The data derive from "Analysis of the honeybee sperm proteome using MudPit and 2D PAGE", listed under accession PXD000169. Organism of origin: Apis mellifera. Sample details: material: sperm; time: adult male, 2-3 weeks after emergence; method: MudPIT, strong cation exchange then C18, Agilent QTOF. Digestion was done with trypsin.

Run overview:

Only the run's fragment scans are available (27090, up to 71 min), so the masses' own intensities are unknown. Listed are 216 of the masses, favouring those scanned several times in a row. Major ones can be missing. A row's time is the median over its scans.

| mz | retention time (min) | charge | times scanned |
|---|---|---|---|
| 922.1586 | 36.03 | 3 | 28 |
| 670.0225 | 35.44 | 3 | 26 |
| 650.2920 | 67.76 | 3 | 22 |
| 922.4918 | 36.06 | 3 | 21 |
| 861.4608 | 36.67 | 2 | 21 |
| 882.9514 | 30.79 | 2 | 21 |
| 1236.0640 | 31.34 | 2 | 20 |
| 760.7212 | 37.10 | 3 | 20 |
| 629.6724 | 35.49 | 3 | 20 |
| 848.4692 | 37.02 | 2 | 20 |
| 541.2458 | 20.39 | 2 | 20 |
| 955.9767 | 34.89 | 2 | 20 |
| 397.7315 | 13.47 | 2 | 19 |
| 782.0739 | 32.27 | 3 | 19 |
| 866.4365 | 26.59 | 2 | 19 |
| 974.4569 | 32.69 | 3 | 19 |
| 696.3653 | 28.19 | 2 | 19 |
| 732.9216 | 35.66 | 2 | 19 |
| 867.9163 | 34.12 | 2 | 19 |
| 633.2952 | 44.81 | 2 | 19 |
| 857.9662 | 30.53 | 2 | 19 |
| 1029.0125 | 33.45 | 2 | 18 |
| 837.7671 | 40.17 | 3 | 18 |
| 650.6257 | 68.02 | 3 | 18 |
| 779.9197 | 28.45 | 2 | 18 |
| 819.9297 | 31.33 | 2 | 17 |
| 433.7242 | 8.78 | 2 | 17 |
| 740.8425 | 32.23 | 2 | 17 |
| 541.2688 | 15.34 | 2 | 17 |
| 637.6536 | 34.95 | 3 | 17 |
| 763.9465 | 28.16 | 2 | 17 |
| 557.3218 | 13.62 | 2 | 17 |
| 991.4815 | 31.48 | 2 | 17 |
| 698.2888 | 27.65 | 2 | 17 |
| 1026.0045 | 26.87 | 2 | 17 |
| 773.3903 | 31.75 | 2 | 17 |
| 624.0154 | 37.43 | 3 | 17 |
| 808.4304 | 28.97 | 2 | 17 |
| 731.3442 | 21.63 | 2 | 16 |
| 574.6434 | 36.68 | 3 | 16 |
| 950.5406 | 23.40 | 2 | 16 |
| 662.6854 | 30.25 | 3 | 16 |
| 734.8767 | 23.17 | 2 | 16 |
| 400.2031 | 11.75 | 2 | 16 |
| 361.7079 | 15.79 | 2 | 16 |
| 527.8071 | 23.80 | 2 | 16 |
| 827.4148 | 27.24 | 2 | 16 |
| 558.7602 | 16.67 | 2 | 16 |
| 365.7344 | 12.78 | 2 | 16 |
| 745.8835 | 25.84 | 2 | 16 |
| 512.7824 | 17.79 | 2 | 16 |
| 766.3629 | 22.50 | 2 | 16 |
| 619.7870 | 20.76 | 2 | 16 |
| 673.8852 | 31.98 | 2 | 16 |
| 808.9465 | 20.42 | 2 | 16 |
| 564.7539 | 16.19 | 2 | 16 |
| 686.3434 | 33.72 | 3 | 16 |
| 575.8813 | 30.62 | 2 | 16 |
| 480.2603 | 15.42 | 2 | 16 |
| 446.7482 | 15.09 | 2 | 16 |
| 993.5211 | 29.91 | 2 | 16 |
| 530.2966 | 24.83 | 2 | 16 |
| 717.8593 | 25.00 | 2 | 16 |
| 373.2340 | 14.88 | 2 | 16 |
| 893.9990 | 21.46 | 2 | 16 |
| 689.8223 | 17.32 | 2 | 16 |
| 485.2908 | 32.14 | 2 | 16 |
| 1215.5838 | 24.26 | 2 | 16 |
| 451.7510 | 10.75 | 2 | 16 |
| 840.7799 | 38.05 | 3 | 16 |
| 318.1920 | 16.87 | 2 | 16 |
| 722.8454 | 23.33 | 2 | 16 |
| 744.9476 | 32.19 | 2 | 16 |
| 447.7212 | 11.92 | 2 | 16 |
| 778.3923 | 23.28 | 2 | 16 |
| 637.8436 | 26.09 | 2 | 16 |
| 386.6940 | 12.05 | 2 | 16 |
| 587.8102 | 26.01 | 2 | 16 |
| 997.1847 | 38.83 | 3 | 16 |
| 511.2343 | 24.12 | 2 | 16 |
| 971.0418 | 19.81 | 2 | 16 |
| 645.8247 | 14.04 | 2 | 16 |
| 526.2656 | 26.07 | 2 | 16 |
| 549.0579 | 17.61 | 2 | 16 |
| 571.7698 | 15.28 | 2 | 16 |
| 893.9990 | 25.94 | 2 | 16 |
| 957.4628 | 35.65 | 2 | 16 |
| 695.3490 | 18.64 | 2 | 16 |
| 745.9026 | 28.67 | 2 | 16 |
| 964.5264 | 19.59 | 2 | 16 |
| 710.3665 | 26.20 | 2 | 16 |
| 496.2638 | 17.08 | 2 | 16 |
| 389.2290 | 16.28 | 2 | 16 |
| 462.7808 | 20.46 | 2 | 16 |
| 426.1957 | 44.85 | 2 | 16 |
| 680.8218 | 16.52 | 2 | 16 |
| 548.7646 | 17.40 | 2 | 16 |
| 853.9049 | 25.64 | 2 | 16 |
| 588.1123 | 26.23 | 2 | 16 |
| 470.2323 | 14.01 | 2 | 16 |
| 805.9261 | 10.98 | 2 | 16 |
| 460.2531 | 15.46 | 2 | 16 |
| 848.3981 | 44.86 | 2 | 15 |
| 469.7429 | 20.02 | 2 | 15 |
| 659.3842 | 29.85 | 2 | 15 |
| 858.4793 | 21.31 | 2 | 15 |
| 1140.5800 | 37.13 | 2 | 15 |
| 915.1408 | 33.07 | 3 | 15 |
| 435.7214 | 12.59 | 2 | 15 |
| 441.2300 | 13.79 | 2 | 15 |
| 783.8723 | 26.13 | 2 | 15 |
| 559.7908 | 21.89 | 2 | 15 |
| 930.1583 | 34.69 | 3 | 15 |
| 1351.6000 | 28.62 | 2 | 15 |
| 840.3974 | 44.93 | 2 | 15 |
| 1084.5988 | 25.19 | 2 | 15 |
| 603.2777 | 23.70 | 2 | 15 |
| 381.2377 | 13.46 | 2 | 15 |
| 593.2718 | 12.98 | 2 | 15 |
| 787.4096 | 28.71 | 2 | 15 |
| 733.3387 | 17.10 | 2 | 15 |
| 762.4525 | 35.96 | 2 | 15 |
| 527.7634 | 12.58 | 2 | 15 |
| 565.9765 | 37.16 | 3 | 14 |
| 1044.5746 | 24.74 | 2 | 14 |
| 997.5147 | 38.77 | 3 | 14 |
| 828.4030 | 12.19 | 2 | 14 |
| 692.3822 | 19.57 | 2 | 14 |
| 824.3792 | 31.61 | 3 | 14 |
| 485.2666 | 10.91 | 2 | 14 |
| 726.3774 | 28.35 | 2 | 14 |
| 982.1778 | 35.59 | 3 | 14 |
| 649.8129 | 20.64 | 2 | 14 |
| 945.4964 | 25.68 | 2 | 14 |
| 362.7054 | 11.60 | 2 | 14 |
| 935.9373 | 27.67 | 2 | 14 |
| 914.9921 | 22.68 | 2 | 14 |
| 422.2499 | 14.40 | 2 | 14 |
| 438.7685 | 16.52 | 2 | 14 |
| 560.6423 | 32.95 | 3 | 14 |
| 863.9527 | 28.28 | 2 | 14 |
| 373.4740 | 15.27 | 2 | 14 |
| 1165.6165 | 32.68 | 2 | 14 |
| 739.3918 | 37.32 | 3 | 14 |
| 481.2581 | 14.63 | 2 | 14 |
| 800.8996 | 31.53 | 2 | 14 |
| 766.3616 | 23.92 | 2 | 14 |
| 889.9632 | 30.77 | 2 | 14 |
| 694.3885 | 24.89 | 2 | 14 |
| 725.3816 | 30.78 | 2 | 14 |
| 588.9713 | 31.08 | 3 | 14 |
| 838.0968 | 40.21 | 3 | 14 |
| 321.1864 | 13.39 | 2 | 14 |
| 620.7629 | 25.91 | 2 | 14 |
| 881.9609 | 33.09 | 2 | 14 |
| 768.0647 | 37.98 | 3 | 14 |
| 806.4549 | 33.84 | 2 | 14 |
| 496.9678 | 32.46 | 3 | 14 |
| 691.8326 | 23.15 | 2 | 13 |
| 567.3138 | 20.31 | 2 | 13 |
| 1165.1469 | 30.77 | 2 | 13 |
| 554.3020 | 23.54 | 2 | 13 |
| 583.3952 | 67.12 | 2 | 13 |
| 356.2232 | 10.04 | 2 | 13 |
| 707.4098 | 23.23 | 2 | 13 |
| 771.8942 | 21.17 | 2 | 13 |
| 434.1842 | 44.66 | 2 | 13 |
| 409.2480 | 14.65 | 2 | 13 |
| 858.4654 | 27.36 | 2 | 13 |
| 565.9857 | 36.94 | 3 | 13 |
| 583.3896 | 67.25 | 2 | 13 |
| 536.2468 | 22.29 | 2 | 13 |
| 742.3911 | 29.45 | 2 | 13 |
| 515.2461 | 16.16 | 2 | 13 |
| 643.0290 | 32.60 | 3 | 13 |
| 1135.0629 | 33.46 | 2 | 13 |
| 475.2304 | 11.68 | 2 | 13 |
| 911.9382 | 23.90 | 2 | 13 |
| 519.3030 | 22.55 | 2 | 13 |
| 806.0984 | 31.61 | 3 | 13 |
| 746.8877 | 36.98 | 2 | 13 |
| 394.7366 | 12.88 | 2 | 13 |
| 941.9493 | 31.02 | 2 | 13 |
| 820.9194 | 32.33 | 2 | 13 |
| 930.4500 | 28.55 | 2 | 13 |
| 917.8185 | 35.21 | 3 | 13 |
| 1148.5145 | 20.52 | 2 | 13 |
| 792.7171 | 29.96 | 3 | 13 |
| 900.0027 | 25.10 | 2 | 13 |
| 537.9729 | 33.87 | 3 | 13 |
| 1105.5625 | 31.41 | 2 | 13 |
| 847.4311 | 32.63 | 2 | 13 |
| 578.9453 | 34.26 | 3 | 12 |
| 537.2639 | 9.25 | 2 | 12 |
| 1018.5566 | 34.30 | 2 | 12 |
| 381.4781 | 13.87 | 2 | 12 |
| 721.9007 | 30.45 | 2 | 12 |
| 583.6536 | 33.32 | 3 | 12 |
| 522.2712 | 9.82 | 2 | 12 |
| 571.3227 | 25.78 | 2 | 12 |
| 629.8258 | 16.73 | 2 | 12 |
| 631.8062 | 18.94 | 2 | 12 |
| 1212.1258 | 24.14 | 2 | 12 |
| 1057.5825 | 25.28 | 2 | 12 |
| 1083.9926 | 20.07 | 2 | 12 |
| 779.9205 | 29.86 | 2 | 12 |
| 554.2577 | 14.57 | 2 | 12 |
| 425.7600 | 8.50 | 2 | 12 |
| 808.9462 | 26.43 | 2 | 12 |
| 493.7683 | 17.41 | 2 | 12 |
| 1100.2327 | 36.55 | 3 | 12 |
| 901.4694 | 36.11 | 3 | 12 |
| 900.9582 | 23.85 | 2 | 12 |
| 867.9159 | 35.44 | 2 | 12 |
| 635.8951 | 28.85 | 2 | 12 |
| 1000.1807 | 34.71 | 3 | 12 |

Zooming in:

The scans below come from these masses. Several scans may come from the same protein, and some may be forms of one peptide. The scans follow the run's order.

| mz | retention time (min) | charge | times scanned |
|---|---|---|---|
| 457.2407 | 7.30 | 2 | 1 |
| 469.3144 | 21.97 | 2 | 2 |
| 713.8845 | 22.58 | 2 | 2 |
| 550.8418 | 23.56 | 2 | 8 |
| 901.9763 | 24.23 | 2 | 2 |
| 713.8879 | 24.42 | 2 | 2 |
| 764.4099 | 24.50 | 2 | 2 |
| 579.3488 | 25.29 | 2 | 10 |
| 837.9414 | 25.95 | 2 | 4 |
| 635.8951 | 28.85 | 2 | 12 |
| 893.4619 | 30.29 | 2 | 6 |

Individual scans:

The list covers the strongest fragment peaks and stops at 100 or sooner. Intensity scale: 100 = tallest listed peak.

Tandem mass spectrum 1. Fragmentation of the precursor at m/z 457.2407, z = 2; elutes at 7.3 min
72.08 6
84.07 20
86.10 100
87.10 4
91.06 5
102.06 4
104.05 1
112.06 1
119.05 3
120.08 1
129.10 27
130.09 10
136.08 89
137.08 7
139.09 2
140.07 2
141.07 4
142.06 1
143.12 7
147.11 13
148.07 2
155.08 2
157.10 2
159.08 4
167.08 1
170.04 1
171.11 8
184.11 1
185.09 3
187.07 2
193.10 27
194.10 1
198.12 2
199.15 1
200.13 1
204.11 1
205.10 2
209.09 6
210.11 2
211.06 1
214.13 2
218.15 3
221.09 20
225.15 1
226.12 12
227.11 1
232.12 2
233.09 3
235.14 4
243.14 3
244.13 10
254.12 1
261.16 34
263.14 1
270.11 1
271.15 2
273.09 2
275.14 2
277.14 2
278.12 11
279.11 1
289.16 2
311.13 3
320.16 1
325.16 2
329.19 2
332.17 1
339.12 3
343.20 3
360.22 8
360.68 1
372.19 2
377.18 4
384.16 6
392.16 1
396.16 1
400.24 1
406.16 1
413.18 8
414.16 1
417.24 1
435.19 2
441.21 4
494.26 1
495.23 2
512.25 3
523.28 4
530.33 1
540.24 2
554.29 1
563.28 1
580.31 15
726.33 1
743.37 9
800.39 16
Ranked matches:
1) LGYGYVNK (high, 98%)
Source protein: Amine oxidase (LOC725007, A0A7M7IS24)
Peak assignments:
Imm-V	72.08
Imm-L/I	86.10
y1-H2O	129.10
y1-NH3	130.09
Imm-Y	136.08
Imm-Y iso1	137.08
a2	143.12
y1	147.11
b2	171.11
internal GY-CO	193.10
internal GY-CO iso1	194.10
internal GY	221.09
internal YV-CO	235.14
y2-H2O	243.14
y2-NH3	244.13
y2	261.16
internal YV	263.14
internal GYV	320.16
y3-NH3	343.20
y3	360.22
y6++	372.19
internal YVN	377.18
internal YGY	384.16
y4	523.28
y5-NH3	563.28
y5	580.31
y6-NH3	726.33
y6	743.37
y7	800.39

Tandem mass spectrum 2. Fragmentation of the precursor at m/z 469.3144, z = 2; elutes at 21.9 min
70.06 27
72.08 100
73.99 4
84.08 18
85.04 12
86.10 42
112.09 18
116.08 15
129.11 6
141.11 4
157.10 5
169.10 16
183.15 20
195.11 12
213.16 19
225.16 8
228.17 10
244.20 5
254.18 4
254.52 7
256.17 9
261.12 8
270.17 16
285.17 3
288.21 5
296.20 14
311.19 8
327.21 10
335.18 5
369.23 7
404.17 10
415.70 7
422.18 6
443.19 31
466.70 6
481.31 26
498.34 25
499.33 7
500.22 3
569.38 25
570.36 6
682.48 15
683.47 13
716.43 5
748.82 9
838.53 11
Ranked matches:
1) VGVLAPLLR (high, 99%)
Source protein: Amine oxidase (LOC725007, A0A7M7IS24)
Peak assignments:
Imm-P	70.06
Imm-V	72.08
Imm-L/I	86.10
Imm-R-NH3	112.09
internal AP-CO	141.11
b2	157.10
internal AP	169.10
internal VL	213.16
a3	228.17
b3	256.17
y2	288.21
y4-NH3	481.31
y4	498.34
y5	569.38
y6	682.48
y6 iso1	683.47
y8	838.53

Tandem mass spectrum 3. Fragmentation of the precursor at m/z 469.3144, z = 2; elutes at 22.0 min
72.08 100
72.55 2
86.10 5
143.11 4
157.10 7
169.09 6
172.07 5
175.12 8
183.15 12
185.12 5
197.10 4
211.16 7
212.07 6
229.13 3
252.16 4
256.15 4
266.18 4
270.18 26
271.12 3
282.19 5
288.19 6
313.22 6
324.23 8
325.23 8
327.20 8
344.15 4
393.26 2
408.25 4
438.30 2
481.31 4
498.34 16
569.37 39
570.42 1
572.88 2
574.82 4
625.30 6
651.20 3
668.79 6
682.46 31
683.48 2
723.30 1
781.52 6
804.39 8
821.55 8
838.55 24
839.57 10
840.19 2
The same precursor as scan 2 and at about the same time. Recurring here: scan 2's b2, y4, y5 and y8.
Ranked matches:
1) VGVLAPLLR (high, 99%)
Source protein: Amine oxidase (LOC725007, A0A7M7IS24)
Peak assignments:
Imm-L/I	86.10
b2	157.10
y1	175.12
internal GVL	270.18
y2	288.19
internal PLL	324.23
y4-NH3	481.31
y4	498.34
y5	569.37
y6	682.46
y7	781.52
y8-NH3	821.55
y8	838.55

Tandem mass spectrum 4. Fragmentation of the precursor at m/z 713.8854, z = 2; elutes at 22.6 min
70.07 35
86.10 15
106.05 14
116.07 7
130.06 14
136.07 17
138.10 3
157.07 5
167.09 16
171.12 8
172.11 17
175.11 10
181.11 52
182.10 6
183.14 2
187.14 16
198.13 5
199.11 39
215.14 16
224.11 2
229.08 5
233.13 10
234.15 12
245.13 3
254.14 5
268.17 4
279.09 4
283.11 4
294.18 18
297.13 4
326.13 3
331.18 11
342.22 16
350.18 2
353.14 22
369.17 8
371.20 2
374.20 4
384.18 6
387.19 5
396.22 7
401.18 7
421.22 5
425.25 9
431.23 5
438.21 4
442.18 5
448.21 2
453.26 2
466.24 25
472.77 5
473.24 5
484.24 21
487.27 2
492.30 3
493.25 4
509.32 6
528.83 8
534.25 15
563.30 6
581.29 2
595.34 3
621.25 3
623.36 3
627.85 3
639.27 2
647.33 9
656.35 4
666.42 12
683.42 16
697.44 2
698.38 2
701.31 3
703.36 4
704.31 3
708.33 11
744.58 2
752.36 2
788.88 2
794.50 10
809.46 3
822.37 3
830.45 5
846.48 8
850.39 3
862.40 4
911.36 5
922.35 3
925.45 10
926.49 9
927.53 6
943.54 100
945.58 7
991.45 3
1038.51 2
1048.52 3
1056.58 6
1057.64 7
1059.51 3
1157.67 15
Ranked matches:
1) GDPTLPYPANLLR (high, 99%)
Source protein: Amine oxidase (LOC725007, A0A7M7IS24)
Peak assignments:
Imm-P	70.07
Imm-L/I	86.10
y6++	342.22
b4-H2O	353.14
b5-H2O	466.24
b5	484.24
y9++	528.83
b6-H2O	563.30
b6	581.29
y11++	627.85
y6-NH3	666.42
y6	683.42
y7	846.48
y8-NH3	926.49
y8	943.54
y9	1056.58
y10	1157.67

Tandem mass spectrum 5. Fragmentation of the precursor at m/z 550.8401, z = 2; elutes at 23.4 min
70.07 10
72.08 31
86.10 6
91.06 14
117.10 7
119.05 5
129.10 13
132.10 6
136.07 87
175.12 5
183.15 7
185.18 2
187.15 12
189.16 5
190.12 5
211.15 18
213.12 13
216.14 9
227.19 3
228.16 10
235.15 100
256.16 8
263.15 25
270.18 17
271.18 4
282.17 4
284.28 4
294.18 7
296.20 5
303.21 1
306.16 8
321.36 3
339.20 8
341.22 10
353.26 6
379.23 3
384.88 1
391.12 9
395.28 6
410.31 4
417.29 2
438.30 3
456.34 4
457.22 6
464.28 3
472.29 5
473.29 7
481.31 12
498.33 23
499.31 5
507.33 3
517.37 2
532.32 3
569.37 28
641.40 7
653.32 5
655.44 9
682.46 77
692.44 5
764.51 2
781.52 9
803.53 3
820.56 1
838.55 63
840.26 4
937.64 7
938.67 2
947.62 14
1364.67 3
Against scan 2, the neutral mass is about 163.05 Da heavier. The peaks in common include scan 2's y4, y5 and y8.
Ranked matches:
1) YVGVLAPLLR (fairly high, 90%)
Source protein: Amine oxidase (LOC725007, A0A7M7IS24)
Peak assignments:
Imm-V	72.08
Imm-L/I	86.10
Imm-Y	136.07
y1	175.12
internal PL-CO	183.15
internal PL	211.15
a2	235.15
internal GVL	270.18
y2-NH3	271.18
internal GVLA	341.22
y4-NH3	481.31
y4	498.33
b5	532.32
y5	569.37
y6	682.46
y7-NH3	764.51
y7	781.52
y8	838.55
y9	937.64

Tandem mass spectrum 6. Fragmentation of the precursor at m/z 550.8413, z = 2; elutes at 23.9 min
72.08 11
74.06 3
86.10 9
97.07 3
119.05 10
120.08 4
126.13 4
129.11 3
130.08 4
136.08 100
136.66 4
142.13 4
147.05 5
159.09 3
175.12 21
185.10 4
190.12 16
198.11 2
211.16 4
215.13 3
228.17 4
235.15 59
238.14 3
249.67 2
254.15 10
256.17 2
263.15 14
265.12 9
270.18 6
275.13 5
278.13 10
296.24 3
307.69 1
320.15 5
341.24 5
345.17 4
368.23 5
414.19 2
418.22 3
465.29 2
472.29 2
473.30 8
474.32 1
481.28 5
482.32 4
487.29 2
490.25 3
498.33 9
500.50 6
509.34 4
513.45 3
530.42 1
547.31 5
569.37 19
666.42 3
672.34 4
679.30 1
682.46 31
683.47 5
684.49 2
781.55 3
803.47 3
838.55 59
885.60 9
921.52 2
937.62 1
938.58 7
The same precursor as scan 5 and at about the same time. Recurring here: scan 5's y1, y4, y5, y6, y8 and y9.
Ranked matches:
1) YVGVLAPLLR (high, 99%)
Source protein: Amine oxidase (LOC725007, A0A7M7IS24)
Peak assignments:
Imm-V	72.08
Imm-L/I	86.10
Imm-R	129.11
Imm-Y	136.08
y1	175.12
a2	235.15
internal VGV	256.17
b2	263.15
internal GVL	270.18
y4	498.33
y5	569.37
y6	682.46
y6 iso1	683.47
y6 iso2	684.49
y7	781.55
y8	838.55
y9	937.62

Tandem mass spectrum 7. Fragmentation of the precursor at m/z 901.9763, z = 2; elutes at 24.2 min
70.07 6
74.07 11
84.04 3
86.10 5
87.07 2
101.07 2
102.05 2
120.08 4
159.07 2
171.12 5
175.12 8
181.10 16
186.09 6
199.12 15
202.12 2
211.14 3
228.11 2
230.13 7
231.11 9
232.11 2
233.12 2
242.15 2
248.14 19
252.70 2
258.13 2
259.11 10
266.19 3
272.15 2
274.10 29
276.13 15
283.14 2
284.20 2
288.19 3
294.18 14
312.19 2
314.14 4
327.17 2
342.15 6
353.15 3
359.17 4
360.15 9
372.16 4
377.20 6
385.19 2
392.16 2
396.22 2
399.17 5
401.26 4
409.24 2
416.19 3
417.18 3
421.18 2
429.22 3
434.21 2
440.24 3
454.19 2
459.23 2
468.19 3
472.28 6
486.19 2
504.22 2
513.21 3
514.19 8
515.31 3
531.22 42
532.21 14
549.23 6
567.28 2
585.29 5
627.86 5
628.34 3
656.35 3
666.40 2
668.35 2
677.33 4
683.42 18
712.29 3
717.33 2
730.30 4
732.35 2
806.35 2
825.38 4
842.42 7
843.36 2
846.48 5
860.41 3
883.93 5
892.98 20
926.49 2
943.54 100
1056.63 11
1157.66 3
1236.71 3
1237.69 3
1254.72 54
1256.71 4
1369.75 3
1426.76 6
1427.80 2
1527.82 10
Against scan 4, the neutral mass is about 376.18 Da heavier. The peaks in common include that scan's y6, y7, y8 and y10. Shifted by that mass: scan 4's b5 to 860.41 (b8 here).
Ranked matches:
1) QFTGDPTLPYPANLLR (high, 99%)
Source protein: Amine oxidase (LOC725007, A0A7M7IS24)
Peak assignments:
Imm-P	70.07
Imm-Q-NH3	84.04
Imm-L/I	86.10
a1	101.07
Imm-F	120.08
y1	175.12
internal LP	211.14
a2	248.14
b2-H2O	258.13
b2-NH3	259.11
internal TGD	274.10
b2	276.13
internal PAN	283.14
y2	288.19
internal PTL-H2O	294.18
internal PTL	312.19
internal DPT	314.14
b3-H2O	359.17
b3-NH3	360.15
internal PANL	396.22
internal PTLP	409.24
b4-H2O	416.19
b4-NH3	417.18
internal PYPA	429.22
b4	434.21
y8++	472.28
y4	515.31
b5-H2O	531.22
b5-NH3	532.21
b5	549.23
y11++	627.86
y6-NH3	666.40
y6	683.42
b7-NH3	730.30
b8-H2O	842.42
b8-NH3	843.36
y7	846.48
b8	860.41
precursor-H2O++	892.98
y8-NH3	926.49
y8	943.54
y9	1056.63
y10	1157.66
y11-H2O	1236.71
y11-NH3	1237.69
y11	1254.72
y12	1369.75
y13	1426.76
y14	1527.82

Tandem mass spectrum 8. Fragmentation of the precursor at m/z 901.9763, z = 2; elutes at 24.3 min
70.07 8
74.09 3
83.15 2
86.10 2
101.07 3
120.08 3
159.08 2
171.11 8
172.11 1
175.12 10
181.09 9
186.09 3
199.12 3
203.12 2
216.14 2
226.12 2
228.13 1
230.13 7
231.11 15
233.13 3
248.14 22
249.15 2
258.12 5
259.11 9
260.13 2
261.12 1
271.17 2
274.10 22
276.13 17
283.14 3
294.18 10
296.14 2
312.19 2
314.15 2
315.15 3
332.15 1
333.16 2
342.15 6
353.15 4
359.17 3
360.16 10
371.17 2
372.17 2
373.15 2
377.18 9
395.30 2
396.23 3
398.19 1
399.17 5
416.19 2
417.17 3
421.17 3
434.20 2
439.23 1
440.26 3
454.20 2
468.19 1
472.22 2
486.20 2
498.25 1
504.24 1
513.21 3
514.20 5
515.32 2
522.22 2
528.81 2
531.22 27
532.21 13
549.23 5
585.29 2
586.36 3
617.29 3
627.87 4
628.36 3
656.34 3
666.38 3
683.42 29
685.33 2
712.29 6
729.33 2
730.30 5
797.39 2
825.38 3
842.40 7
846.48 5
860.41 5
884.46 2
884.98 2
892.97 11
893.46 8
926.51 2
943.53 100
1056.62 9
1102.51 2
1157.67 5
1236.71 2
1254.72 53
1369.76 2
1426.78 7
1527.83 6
Same precursor as scan 7 and at about the same time. The peaks in common include that scan's y8, y9, y10, y11, y11++, y12, y13 and y14.
Ranked matches:
1) QFTGDPTLPYPANLLR (high, 99%)
Source protein: Amine oxidase (LOC725007, A0A7M7IS24)
Peak assignments:
Imm-P	70.07
Imm-L/I	86.10
a1	101.07
Imm-F	120.08
internal TG	159.08
y1	175.12
internal AN	186.09
internal NL	228.13
a2	248.14
b2-H2O	258.12
b2-NH3	259.11
y2-NH3	271.17
internal TGD	274.10
b2	276.13
internal PAN	283.14
internal PTL-H2O	294.18
internal PTL	312.19
internal YPA	332.15
b3-H2O	359.17
b3-NH3	360.16
b3	377.18
internal PANL	396.23
b4-H2O	416.19
b4-NH3	417.17
internal FTGD	421.17
b4	434.20
y4	515.32
y9++	528.81
b5-H2O	531.22
b5-NH3	532.21
b5	549.23
y5	586.36
y11++	627.87
y11++ iso1	628.36
internal PYPANL	656.34
y6-NH3	666.38
y6	683.42
b7-H2O	729.33
b7-NH3	730.30
b8-H2O	842.40
y7	846.48
b8	860.41
precursor-H2O++	892.97
precursor-NH3++	893.46
y8-NH3	926.51
y8	943.53
y9	1056.62
b10-H2O	1102.51
y10	1157.67
y11-H2O	1236.71
y11	1254.72
y12	1369.76
y13	1426.78
y14	1527.83

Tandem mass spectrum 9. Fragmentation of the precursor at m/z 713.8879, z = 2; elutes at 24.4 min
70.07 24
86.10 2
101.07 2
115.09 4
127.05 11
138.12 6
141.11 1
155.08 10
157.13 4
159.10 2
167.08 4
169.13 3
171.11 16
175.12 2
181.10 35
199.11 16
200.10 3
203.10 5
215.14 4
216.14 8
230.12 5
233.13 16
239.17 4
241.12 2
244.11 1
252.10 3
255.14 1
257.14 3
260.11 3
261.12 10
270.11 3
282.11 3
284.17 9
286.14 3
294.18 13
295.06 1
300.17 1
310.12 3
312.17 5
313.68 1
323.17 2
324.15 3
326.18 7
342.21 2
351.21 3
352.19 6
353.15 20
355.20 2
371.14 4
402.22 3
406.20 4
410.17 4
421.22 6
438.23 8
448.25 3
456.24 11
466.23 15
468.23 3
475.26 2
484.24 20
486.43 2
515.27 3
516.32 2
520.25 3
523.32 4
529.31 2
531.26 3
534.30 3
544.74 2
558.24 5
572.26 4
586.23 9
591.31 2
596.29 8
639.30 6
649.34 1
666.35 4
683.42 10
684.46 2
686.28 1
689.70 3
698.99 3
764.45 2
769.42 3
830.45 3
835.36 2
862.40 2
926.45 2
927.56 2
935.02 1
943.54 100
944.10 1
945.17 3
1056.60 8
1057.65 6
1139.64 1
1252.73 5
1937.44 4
The same precursor as scan 4, but 2 min later. Shared peaks include scan 4's b5, y6, y6++, y8 and y9.
Ranked matches:
1) GDPTLPYPANLLR (medium, 70%)
Source protein: Amine oxidase (LOC725007, A0A7M7IS24), if the peptide is right
Peak assignments:
Imm-P	70.07
Imm-L/I	86.10
y1	175.12
b3-H2O	252.10
b3	270.11
y6++	342.21
b4-H2O	353.15
b4	371.14
a5	456.24
b5-H2O	466.23
internal TLPY	475.26
b5	484.24
y6	683.42
y8	943.54
y9	1056.60
y10-H2O	1139.64

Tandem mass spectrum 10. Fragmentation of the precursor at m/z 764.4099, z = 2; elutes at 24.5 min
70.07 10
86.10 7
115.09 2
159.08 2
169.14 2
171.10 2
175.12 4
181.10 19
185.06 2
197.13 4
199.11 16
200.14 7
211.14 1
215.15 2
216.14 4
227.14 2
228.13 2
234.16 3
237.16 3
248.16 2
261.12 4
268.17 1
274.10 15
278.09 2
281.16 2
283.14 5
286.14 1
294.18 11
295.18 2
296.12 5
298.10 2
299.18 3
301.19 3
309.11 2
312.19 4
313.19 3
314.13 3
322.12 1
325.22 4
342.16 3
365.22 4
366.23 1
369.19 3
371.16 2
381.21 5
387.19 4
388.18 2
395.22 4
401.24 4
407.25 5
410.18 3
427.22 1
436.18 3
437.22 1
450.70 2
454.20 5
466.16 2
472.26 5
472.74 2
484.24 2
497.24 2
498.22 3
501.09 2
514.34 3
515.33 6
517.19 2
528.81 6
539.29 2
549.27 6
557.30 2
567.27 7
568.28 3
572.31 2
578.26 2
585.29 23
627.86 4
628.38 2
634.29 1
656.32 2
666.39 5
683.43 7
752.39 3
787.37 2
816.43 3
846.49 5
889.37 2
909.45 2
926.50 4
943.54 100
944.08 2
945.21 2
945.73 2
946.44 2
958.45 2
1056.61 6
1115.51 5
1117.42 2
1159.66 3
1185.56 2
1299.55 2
Compared with scan 4, this peptide measures about 101.05 Da heavier. Shared peaks include scan 4's y6, y7, y8 and y11++. Shifted by that mass: that scan's b5 to 585.29 (b6 here).
Ranked matches:
1) TGDPTLPYPANLLR (high, 99%)
Source protein: Amine oxidase (LOC725007, A0A7M7IS24)
Peak assignments:
Imm-P	70.07
Imm-L/I	86.10
b2	159.08
y1	175.12
internal PT-H2O	181.10
internal PT	199.11
internal NL-CO	200.14
internal LP	211.14
internal NL	228.13
internal PY	261.12
b3	274.10
internal PAN	283.14
internal PTL-H2O	294.18
internal PTL	312.19
internal DPT	314.13
b4	371.16
internal DPTL	427.22
b5-H2O	454.20
y8++	472.26
y4	515.33
y9++	528.81
b6-H2O	567.27
internal PTLPY	572.31
b6	585.29
y11++	627.86
y6-NH3	666.39
y6	683.43
y7	846.49
y8-NH3	926.50
y8	943.54
y9	1056.61

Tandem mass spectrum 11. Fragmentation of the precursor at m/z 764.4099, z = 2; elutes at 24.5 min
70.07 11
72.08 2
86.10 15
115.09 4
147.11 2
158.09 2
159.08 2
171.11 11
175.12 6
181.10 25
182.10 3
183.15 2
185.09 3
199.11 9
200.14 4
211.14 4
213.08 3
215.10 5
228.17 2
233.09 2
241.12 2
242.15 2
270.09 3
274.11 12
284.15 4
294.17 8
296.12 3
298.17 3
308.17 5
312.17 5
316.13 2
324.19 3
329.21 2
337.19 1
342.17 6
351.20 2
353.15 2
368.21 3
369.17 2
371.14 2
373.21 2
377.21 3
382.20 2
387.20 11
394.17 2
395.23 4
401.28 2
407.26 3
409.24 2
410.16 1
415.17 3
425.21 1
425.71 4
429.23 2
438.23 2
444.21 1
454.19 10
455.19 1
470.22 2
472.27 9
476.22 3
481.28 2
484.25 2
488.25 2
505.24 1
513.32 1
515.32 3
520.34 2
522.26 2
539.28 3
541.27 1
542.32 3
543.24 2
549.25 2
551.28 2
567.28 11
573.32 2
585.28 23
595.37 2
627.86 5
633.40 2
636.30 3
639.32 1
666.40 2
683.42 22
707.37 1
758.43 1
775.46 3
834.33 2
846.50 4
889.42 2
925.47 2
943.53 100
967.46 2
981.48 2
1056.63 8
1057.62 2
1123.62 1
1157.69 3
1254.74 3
The same precursor as scan 10 and at about the same time. Recurring here: that scan's y1, y4, y6, y7, y8, y8++, y9 and y11++.
Ranked matches:
1) TGDPTLPYPANLLR (high, 99%)
Source protein: Amine oxidase (LOC725007, A0A7M7IS24)
Peak assignments:
Imm-P	70.07
Imm-L/I	86.10
y1-NH3	158.09
b2	159.08
internal PT-CO	171.11
y1	175.12
internal PT-H2O	181.10
internal LP-CO	183.15
internal PT	199.11
internal LP	211.14
b3	274.11
b4-H2O	353.15
b4	371.14
y3	401.28
internal PTLP	409.24
b5-H2O	454.19
y8++	472.27
y4	515.32
b6-H2O	567.28
b6	585.28
y11++	627.86
y6-NH3	666.40
y6	683.42
y7	846.50
y8	943.53
y9	1056.63
y9 iso1	1057.62
y10	1157.69
y11	1254.74

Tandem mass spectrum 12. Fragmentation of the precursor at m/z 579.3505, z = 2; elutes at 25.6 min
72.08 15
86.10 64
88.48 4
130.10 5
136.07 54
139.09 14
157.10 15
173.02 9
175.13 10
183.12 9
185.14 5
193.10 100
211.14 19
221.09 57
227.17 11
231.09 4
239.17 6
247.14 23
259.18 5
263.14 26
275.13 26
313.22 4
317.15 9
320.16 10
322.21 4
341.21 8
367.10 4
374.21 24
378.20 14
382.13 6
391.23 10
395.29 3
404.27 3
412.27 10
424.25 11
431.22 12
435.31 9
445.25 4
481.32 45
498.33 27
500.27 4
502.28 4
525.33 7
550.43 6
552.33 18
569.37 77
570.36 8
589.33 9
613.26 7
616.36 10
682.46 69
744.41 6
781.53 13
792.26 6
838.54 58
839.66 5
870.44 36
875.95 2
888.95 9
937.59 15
Compared with scan 6, the neutral mass is about 57.02 Da heavier. The peaks in common include scan 6's y4, y5, y6, y7 and y8. Shifted by that mass: that scan's b2 to 320.16 (b3 here).
Ranked matches:
1) GYVGVLAPLLR (fairly high, 90%)
Source protein: Amine oxidase (LOC725007, A0A7M7IS24)
Peak assignments:
Imm-V	72.08
Imm-L/I	86.10
Imm-Y	136.07
internal VG	157.10
a2	193.10
internal PL	211.14
b2	221.09
b3	320.16
internal GVLA	341.21
y4-NH3	481.32
y4	498.33
y5-NH3	552.33
y5	569.37
precursor-H2O++	570.36
b6	589.33
y6	682.46
y7	781.53
y8	838.54
y9	937.59

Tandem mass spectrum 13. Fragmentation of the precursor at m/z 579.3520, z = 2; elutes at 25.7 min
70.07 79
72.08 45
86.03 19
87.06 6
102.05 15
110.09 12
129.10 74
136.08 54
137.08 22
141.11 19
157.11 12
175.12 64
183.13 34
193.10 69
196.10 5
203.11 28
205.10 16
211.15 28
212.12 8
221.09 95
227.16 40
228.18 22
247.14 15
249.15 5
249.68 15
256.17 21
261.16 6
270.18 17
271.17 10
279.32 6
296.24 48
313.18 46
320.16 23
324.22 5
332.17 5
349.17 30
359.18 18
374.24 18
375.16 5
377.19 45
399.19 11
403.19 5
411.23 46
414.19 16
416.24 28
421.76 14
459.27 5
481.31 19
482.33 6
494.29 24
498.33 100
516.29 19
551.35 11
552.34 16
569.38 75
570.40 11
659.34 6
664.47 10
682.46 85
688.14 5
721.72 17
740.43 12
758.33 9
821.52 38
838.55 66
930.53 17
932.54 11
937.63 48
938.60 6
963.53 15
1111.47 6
Same precursor as scan 12 and at about the same time. Recurring here: scan 12's b2, b3, y4, y5, y6 and y8.
Ranked matches:
1) GYVGVLAPLLR (high, 99%)
Source protein: Amine oxidase (LOC725007, A0A7M7IS24)
Peak assignments:
Imm-P	70.07
Imm-V	72.08
Imm-Y	136.08
y1-H2O	157.11
y1	175.12
a2	193.10
internal PL	211.15
b2	221.09
internal VGV	256.17
internal GVL	270.18
y2-NH3	271.17
b3	320.16
b4-H2O	359.18
b4	377.19
y4-NH3	481.31
y4	498.33
y5-NH3	552.34
y5	569.38
y6	682.46
y8-NH3	821.52
y8	838.55
y9	937.63

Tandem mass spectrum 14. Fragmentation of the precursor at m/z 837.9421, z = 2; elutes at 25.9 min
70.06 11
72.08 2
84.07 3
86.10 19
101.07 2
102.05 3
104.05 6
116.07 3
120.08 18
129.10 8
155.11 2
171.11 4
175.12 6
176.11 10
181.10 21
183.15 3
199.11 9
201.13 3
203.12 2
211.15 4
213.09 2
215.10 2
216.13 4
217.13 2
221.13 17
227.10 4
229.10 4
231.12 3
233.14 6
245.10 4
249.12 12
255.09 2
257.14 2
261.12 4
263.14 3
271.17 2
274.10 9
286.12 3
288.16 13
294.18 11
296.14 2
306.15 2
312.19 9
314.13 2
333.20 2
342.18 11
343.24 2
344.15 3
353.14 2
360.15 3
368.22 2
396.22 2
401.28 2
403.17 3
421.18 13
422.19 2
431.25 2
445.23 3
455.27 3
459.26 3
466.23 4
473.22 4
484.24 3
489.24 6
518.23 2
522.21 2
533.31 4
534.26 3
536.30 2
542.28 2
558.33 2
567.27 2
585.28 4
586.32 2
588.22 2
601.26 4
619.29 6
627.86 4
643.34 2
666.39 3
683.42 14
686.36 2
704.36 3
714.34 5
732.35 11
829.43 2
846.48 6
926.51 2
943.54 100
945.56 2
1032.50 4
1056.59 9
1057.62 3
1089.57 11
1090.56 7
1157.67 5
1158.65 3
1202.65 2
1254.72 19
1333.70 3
Relative to scan 7, the neutral mass is about 128.07 Da lighter. The peaks in common include scan 7's y1, y6, y7, y8, y10, y11 and y11++. Shifted by that mass: scan 7's b4 to 306.15 (b3 here), b5 to 421.18 (b4 here), b8 to 732.35 (b7 here).
Ranked matches:
1) FTGDPTLPYPANLLR (high, 99%)
Source protein: Amine oxidase (LOC725007, A0A7M7IS24)
Peak assignments:
Imm-P	70.06
Imm-L/I	86.10
Imm-F	120.08
internal PT-CO	171.11
y1	175.12
internal PT-H2O	181.10
internal LP-CO	183.15
internal PT	199.11
internal LP	211.15
internal DP	213.09
a2	221.13
b2-H2O	231.12
b2	249.12
internal PY	261.12
y2-NH3	271.17
internal TGD	274.10
internal PTL-H2O	294.18
b3	306.15
internal PTL	312.19
internal DPT	314.13
y3	401.28
b4-H2O	403.17
b4	421.18
b5	518.23
b6-H2O	601.26
b6	619.29
y11++	627.86
y6-NH3	666.39
y6	683.42
a7	704.36
b7-H2O	714.34
b7	732.35
b8	829.43
y7	846.48
y8-NH3	926.51
y8	943.54
y9	1056.59
y10	1157.67
y11	1254.72

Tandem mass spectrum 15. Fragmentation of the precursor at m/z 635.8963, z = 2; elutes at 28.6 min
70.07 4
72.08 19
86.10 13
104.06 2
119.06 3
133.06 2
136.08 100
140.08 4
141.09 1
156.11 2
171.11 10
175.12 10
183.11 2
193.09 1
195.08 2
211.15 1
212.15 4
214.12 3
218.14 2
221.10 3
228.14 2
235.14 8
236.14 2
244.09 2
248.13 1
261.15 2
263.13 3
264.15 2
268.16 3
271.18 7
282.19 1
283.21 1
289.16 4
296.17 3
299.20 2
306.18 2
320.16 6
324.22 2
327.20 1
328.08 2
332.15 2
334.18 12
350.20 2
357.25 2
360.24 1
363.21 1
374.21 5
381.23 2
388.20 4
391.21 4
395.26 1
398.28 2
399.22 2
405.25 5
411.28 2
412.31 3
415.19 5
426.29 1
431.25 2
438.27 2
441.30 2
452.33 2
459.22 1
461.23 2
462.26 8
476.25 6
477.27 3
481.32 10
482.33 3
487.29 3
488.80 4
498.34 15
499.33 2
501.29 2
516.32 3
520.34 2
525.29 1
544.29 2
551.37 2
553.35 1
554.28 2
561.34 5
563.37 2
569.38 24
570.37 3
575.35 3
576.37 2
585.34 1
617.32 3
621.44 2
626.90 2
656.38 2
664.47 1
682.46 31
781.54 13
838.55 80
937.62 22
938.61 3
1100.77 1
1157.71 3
Relative to scan 13, this peptide measures about 113.09 Da heavier. Shared peaks include that scan's y1, y4, y5, y6, y8 and y9. Shifted by that mass: scan 13's b2 to 334.18 (b3 here).
Ranked matches:
1) LGYVGVLAPLLR (high, 99%)
Source protein: Amine oxidase (LOC725007, A0A7M7IS24)
Peak assignments:
Imm-P	70.07
Imm-V	72.08
Imm-L/I	86.10
Imm-Y	136.08
b2	171.11
y1	175.12
internal PL	211.15
y2-NH3	271.18
a3	306.18
internal GYV	320.16
b3	334.18
internal LAPL	395.26
y4-NH3	481.32
y4-NH3 iso1	482.33
y4	498.34
y5	569.38
precursor-H2O++	626.90
y6	682.46
y7	781.54
y8	838.55
y9	937.62
y11	1157.71

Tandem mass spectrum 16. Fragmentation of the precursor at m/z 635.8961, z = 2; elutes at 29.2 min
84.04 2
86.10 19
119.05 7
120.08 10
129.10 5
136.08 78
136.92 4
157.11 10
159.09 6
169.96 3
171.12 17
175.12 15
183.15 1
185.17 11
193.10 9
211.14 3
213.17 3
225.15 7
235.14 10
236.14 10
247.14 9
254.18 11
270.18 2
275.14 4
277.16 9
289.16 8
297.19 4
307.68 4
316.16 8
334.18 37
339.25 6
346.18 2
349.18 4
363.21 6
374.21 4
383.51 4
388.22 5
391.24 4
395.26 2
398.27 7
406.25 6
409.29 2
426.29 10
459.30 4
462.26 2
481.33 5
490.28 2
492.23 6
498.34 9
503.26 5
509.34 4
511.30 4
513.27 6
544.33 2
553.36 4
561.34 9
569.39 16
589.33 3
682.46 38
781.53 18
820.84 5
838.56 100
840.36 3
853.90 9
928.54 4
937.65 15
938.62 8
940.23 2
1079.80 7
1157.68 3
The same precursor as scan 15. The peaks in common include that scan's b3, y1, y4, y5, y6, y7, y8 and y9.
Ranked matches:
1) LGYVGVLAPLLR (high, 99%)
Source protein: Amine oxidase (LOC725007, A0A7M7IS24)
Peak assignments:
Imm-L/I	86.10
y1-H2O	157.11
b2	171.12
y1	175.12
internal PL-CO	183.15
internal PL	211.14
internal GVL	270.18
b3-H2O	316.16
b3	334.18
internal LAPL	395.26
y4-NH3	481.33
b5	490.28
y4	498.34
a6	561.34
y5	569.39
b6	589.33
y6	682.46
y7	781.53
y8	838.56
y9	937.65
y11	1157.68

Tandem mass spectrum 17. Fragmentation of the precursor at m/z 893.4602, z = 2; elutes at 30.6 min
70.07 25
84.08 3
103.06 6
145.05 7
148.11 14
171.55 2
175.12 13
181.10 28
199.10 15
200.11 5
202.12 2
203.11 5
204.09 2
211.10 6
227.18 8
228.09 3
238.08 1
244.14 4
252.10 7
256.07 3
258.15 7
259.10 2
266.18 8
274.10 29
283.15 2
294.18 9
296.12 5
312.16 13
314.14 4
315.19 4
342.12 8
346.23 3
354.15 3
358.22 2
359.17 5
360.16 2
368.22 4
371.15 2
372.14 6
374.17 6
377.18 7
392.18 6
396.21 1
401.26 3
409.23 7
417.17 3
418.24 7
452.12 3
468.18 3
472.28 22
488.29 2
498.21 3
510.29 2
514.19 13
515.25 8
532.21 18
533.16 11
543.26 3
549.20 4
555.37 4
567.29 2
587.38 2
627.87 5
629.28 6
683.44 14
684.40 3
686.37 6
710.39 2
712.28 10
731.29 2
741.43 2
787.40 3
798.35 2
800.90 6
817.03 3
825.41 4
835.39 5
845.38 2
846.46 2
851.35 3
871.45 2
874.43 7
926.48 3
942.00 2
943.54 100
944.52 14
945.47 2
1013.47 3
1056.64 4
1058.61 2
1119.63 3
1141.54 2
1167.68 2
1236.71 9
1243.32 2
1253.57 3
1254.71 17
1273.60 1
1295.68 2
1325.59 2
Against scan 7, this peptide measures about 17.03 Da lighter. Shared peaks include scan 7's y1, y6, y7, y8, y8++, y9, y11 and y11++. Moved by the same mass: scan 7's b2 to 259.10, b4 to 417.17, b5 to 532.21.
Ranked matches:
1) [-17.0265]-QFTGDPTLPYPANLLR (high, 99%)
Source protein: Amine oxidase (LOC725007, A0A7M7IS24)
Peak assignments:
Imm-P	70.07
y1	175.12
b2	259.10
internal PAN	283.15
internal DPT-H2O	296.12
internal DPT	314.14
b3	360.16
b4	417.17
y8++	472.28
b5-H2O	514.19
b5	532.21
internal PYPAN	543.26
y11++	627.87
b6	629.28
y6	683.44
b7-H2O	712.28
b8-H2O	825.41
y7	846.46
y8-NH3	926.48
y8	943.54
y9	1056.64
y11-H2O	1236.71
b12-H2O	1253.57
y11	1254.71

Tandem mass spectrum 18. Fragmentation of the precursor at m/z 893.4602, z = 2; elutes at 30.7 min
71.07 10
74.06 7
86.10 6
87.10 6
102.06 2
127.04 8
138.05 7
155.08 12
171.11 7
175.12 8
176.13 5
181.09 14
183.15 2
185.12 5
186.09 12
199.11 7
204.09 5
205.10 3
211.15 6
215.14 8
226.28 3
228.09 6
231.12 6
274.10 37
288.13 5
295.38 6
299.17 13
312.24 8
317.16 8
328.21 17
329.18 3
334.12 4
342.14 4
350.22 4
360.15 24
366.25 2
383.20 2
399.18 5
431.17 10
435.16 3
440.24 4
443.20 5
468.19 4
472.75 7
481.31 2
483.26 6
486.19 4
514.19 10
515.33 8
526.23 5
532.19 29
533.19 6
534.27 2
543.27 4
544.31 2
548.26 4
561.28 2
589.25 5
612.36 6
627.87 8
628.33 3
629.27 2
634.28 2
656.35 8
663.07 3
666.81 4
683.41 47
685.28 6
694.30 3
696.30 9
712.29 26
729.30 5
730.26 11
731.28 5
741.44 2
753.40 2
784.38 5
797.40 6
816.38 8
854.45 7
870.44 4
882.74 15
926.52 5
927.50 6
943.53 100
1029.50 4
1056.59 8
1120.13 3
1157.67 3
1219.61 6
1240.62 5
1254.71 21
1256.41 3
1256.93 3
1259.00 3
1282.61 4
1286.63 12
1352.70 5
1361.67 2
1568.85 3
Same precursor as scan 17 and at about the same time. Recurring here: scan 17's b5, b6, y1, y8, y11 and y11++.
Ranked matches:
1) [-17.0265]-QFTGDPTLPYPANLLR (high, 99%)
Source protein: Amine oxidase (LOC725007, A0A7M7IS24)
Peak assignments:
Imm-T	74.06
Imm-L/I	86.10
y1	175.12
internal PT-H2O	181.09
internal PT	199.11
internal TL	215.14
a2	231.12
internal TGD	274.10
internal ANL	299.17
b3-H2O	342.14
b3	360.15
b4-H2O	399.18
b5-H2O	514.19
y4	515.33
b5	532.19
y11++	627.87
b6	629.27
y6	683.41
b7-H2O	712.29
y8-NH3	926.52
y8	943.53
y9	1056.59
y10	1157.67
y11	1254.71
y12-NH3	1352.70

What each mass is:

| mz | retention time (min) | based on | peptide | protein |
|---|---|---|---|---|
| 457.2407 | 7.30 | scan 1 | LGYGYVNK | Amine oxidase (A0A7M7IS24) |
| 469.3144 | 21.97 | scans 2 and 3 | VGVLAPLLR | Amine oxidase (A0A7M7IS24) |
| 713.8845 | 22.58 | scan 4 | GDPTLPYPANLLR | Amine oxidase (A0A7M7IS24) |
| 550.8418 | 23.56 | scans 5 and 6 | YVGVLAPLLR | Amine oxidase (A0A7M7IS24) |
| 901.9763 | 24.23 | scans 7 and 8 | QFTGDPTLPYPANLLR | Amine oxidase (A0A7M7IS24) |
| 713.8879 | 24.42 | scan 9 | GDPTLPYPANLLR (uncertain) | Amine oxidase (A0A7M7IS24), if the peptide is right |
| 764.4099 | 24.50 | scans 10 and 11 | TGDPTLPYPANLLR | Amine oxidase (A0A7M7IS24) |
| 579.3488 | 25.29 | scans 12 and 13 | GYVGVLAPLLR | Amine oxidase (A0A7M7IS24) |
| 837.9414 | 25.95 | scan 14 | FTGDPTLPYPANLLR | Amine oxidase (A0A7M7IS24) |
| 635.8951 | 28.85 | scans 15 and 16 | LGYVGVLAPLLR | Amine oxidase (A0A7M7IS24) |
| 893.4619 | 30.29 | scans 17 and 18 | [-17.0265]-QFTGDPTLPYPANLLR | Amine oxidase (A0A7M7IS24) |

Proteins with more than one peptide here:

- Scans 1, 2, 3, 4, 5, 6, 7, 8, 10, 11, 12, 13, 14, 15, 16, 17 and 18: 9 peptides of Amine oxidase (LOC725007, A0A7M7IS24). These scans cover residues 205-216, 291-298 and 377-392 of its 482 residues. Scan 9 may belong here too.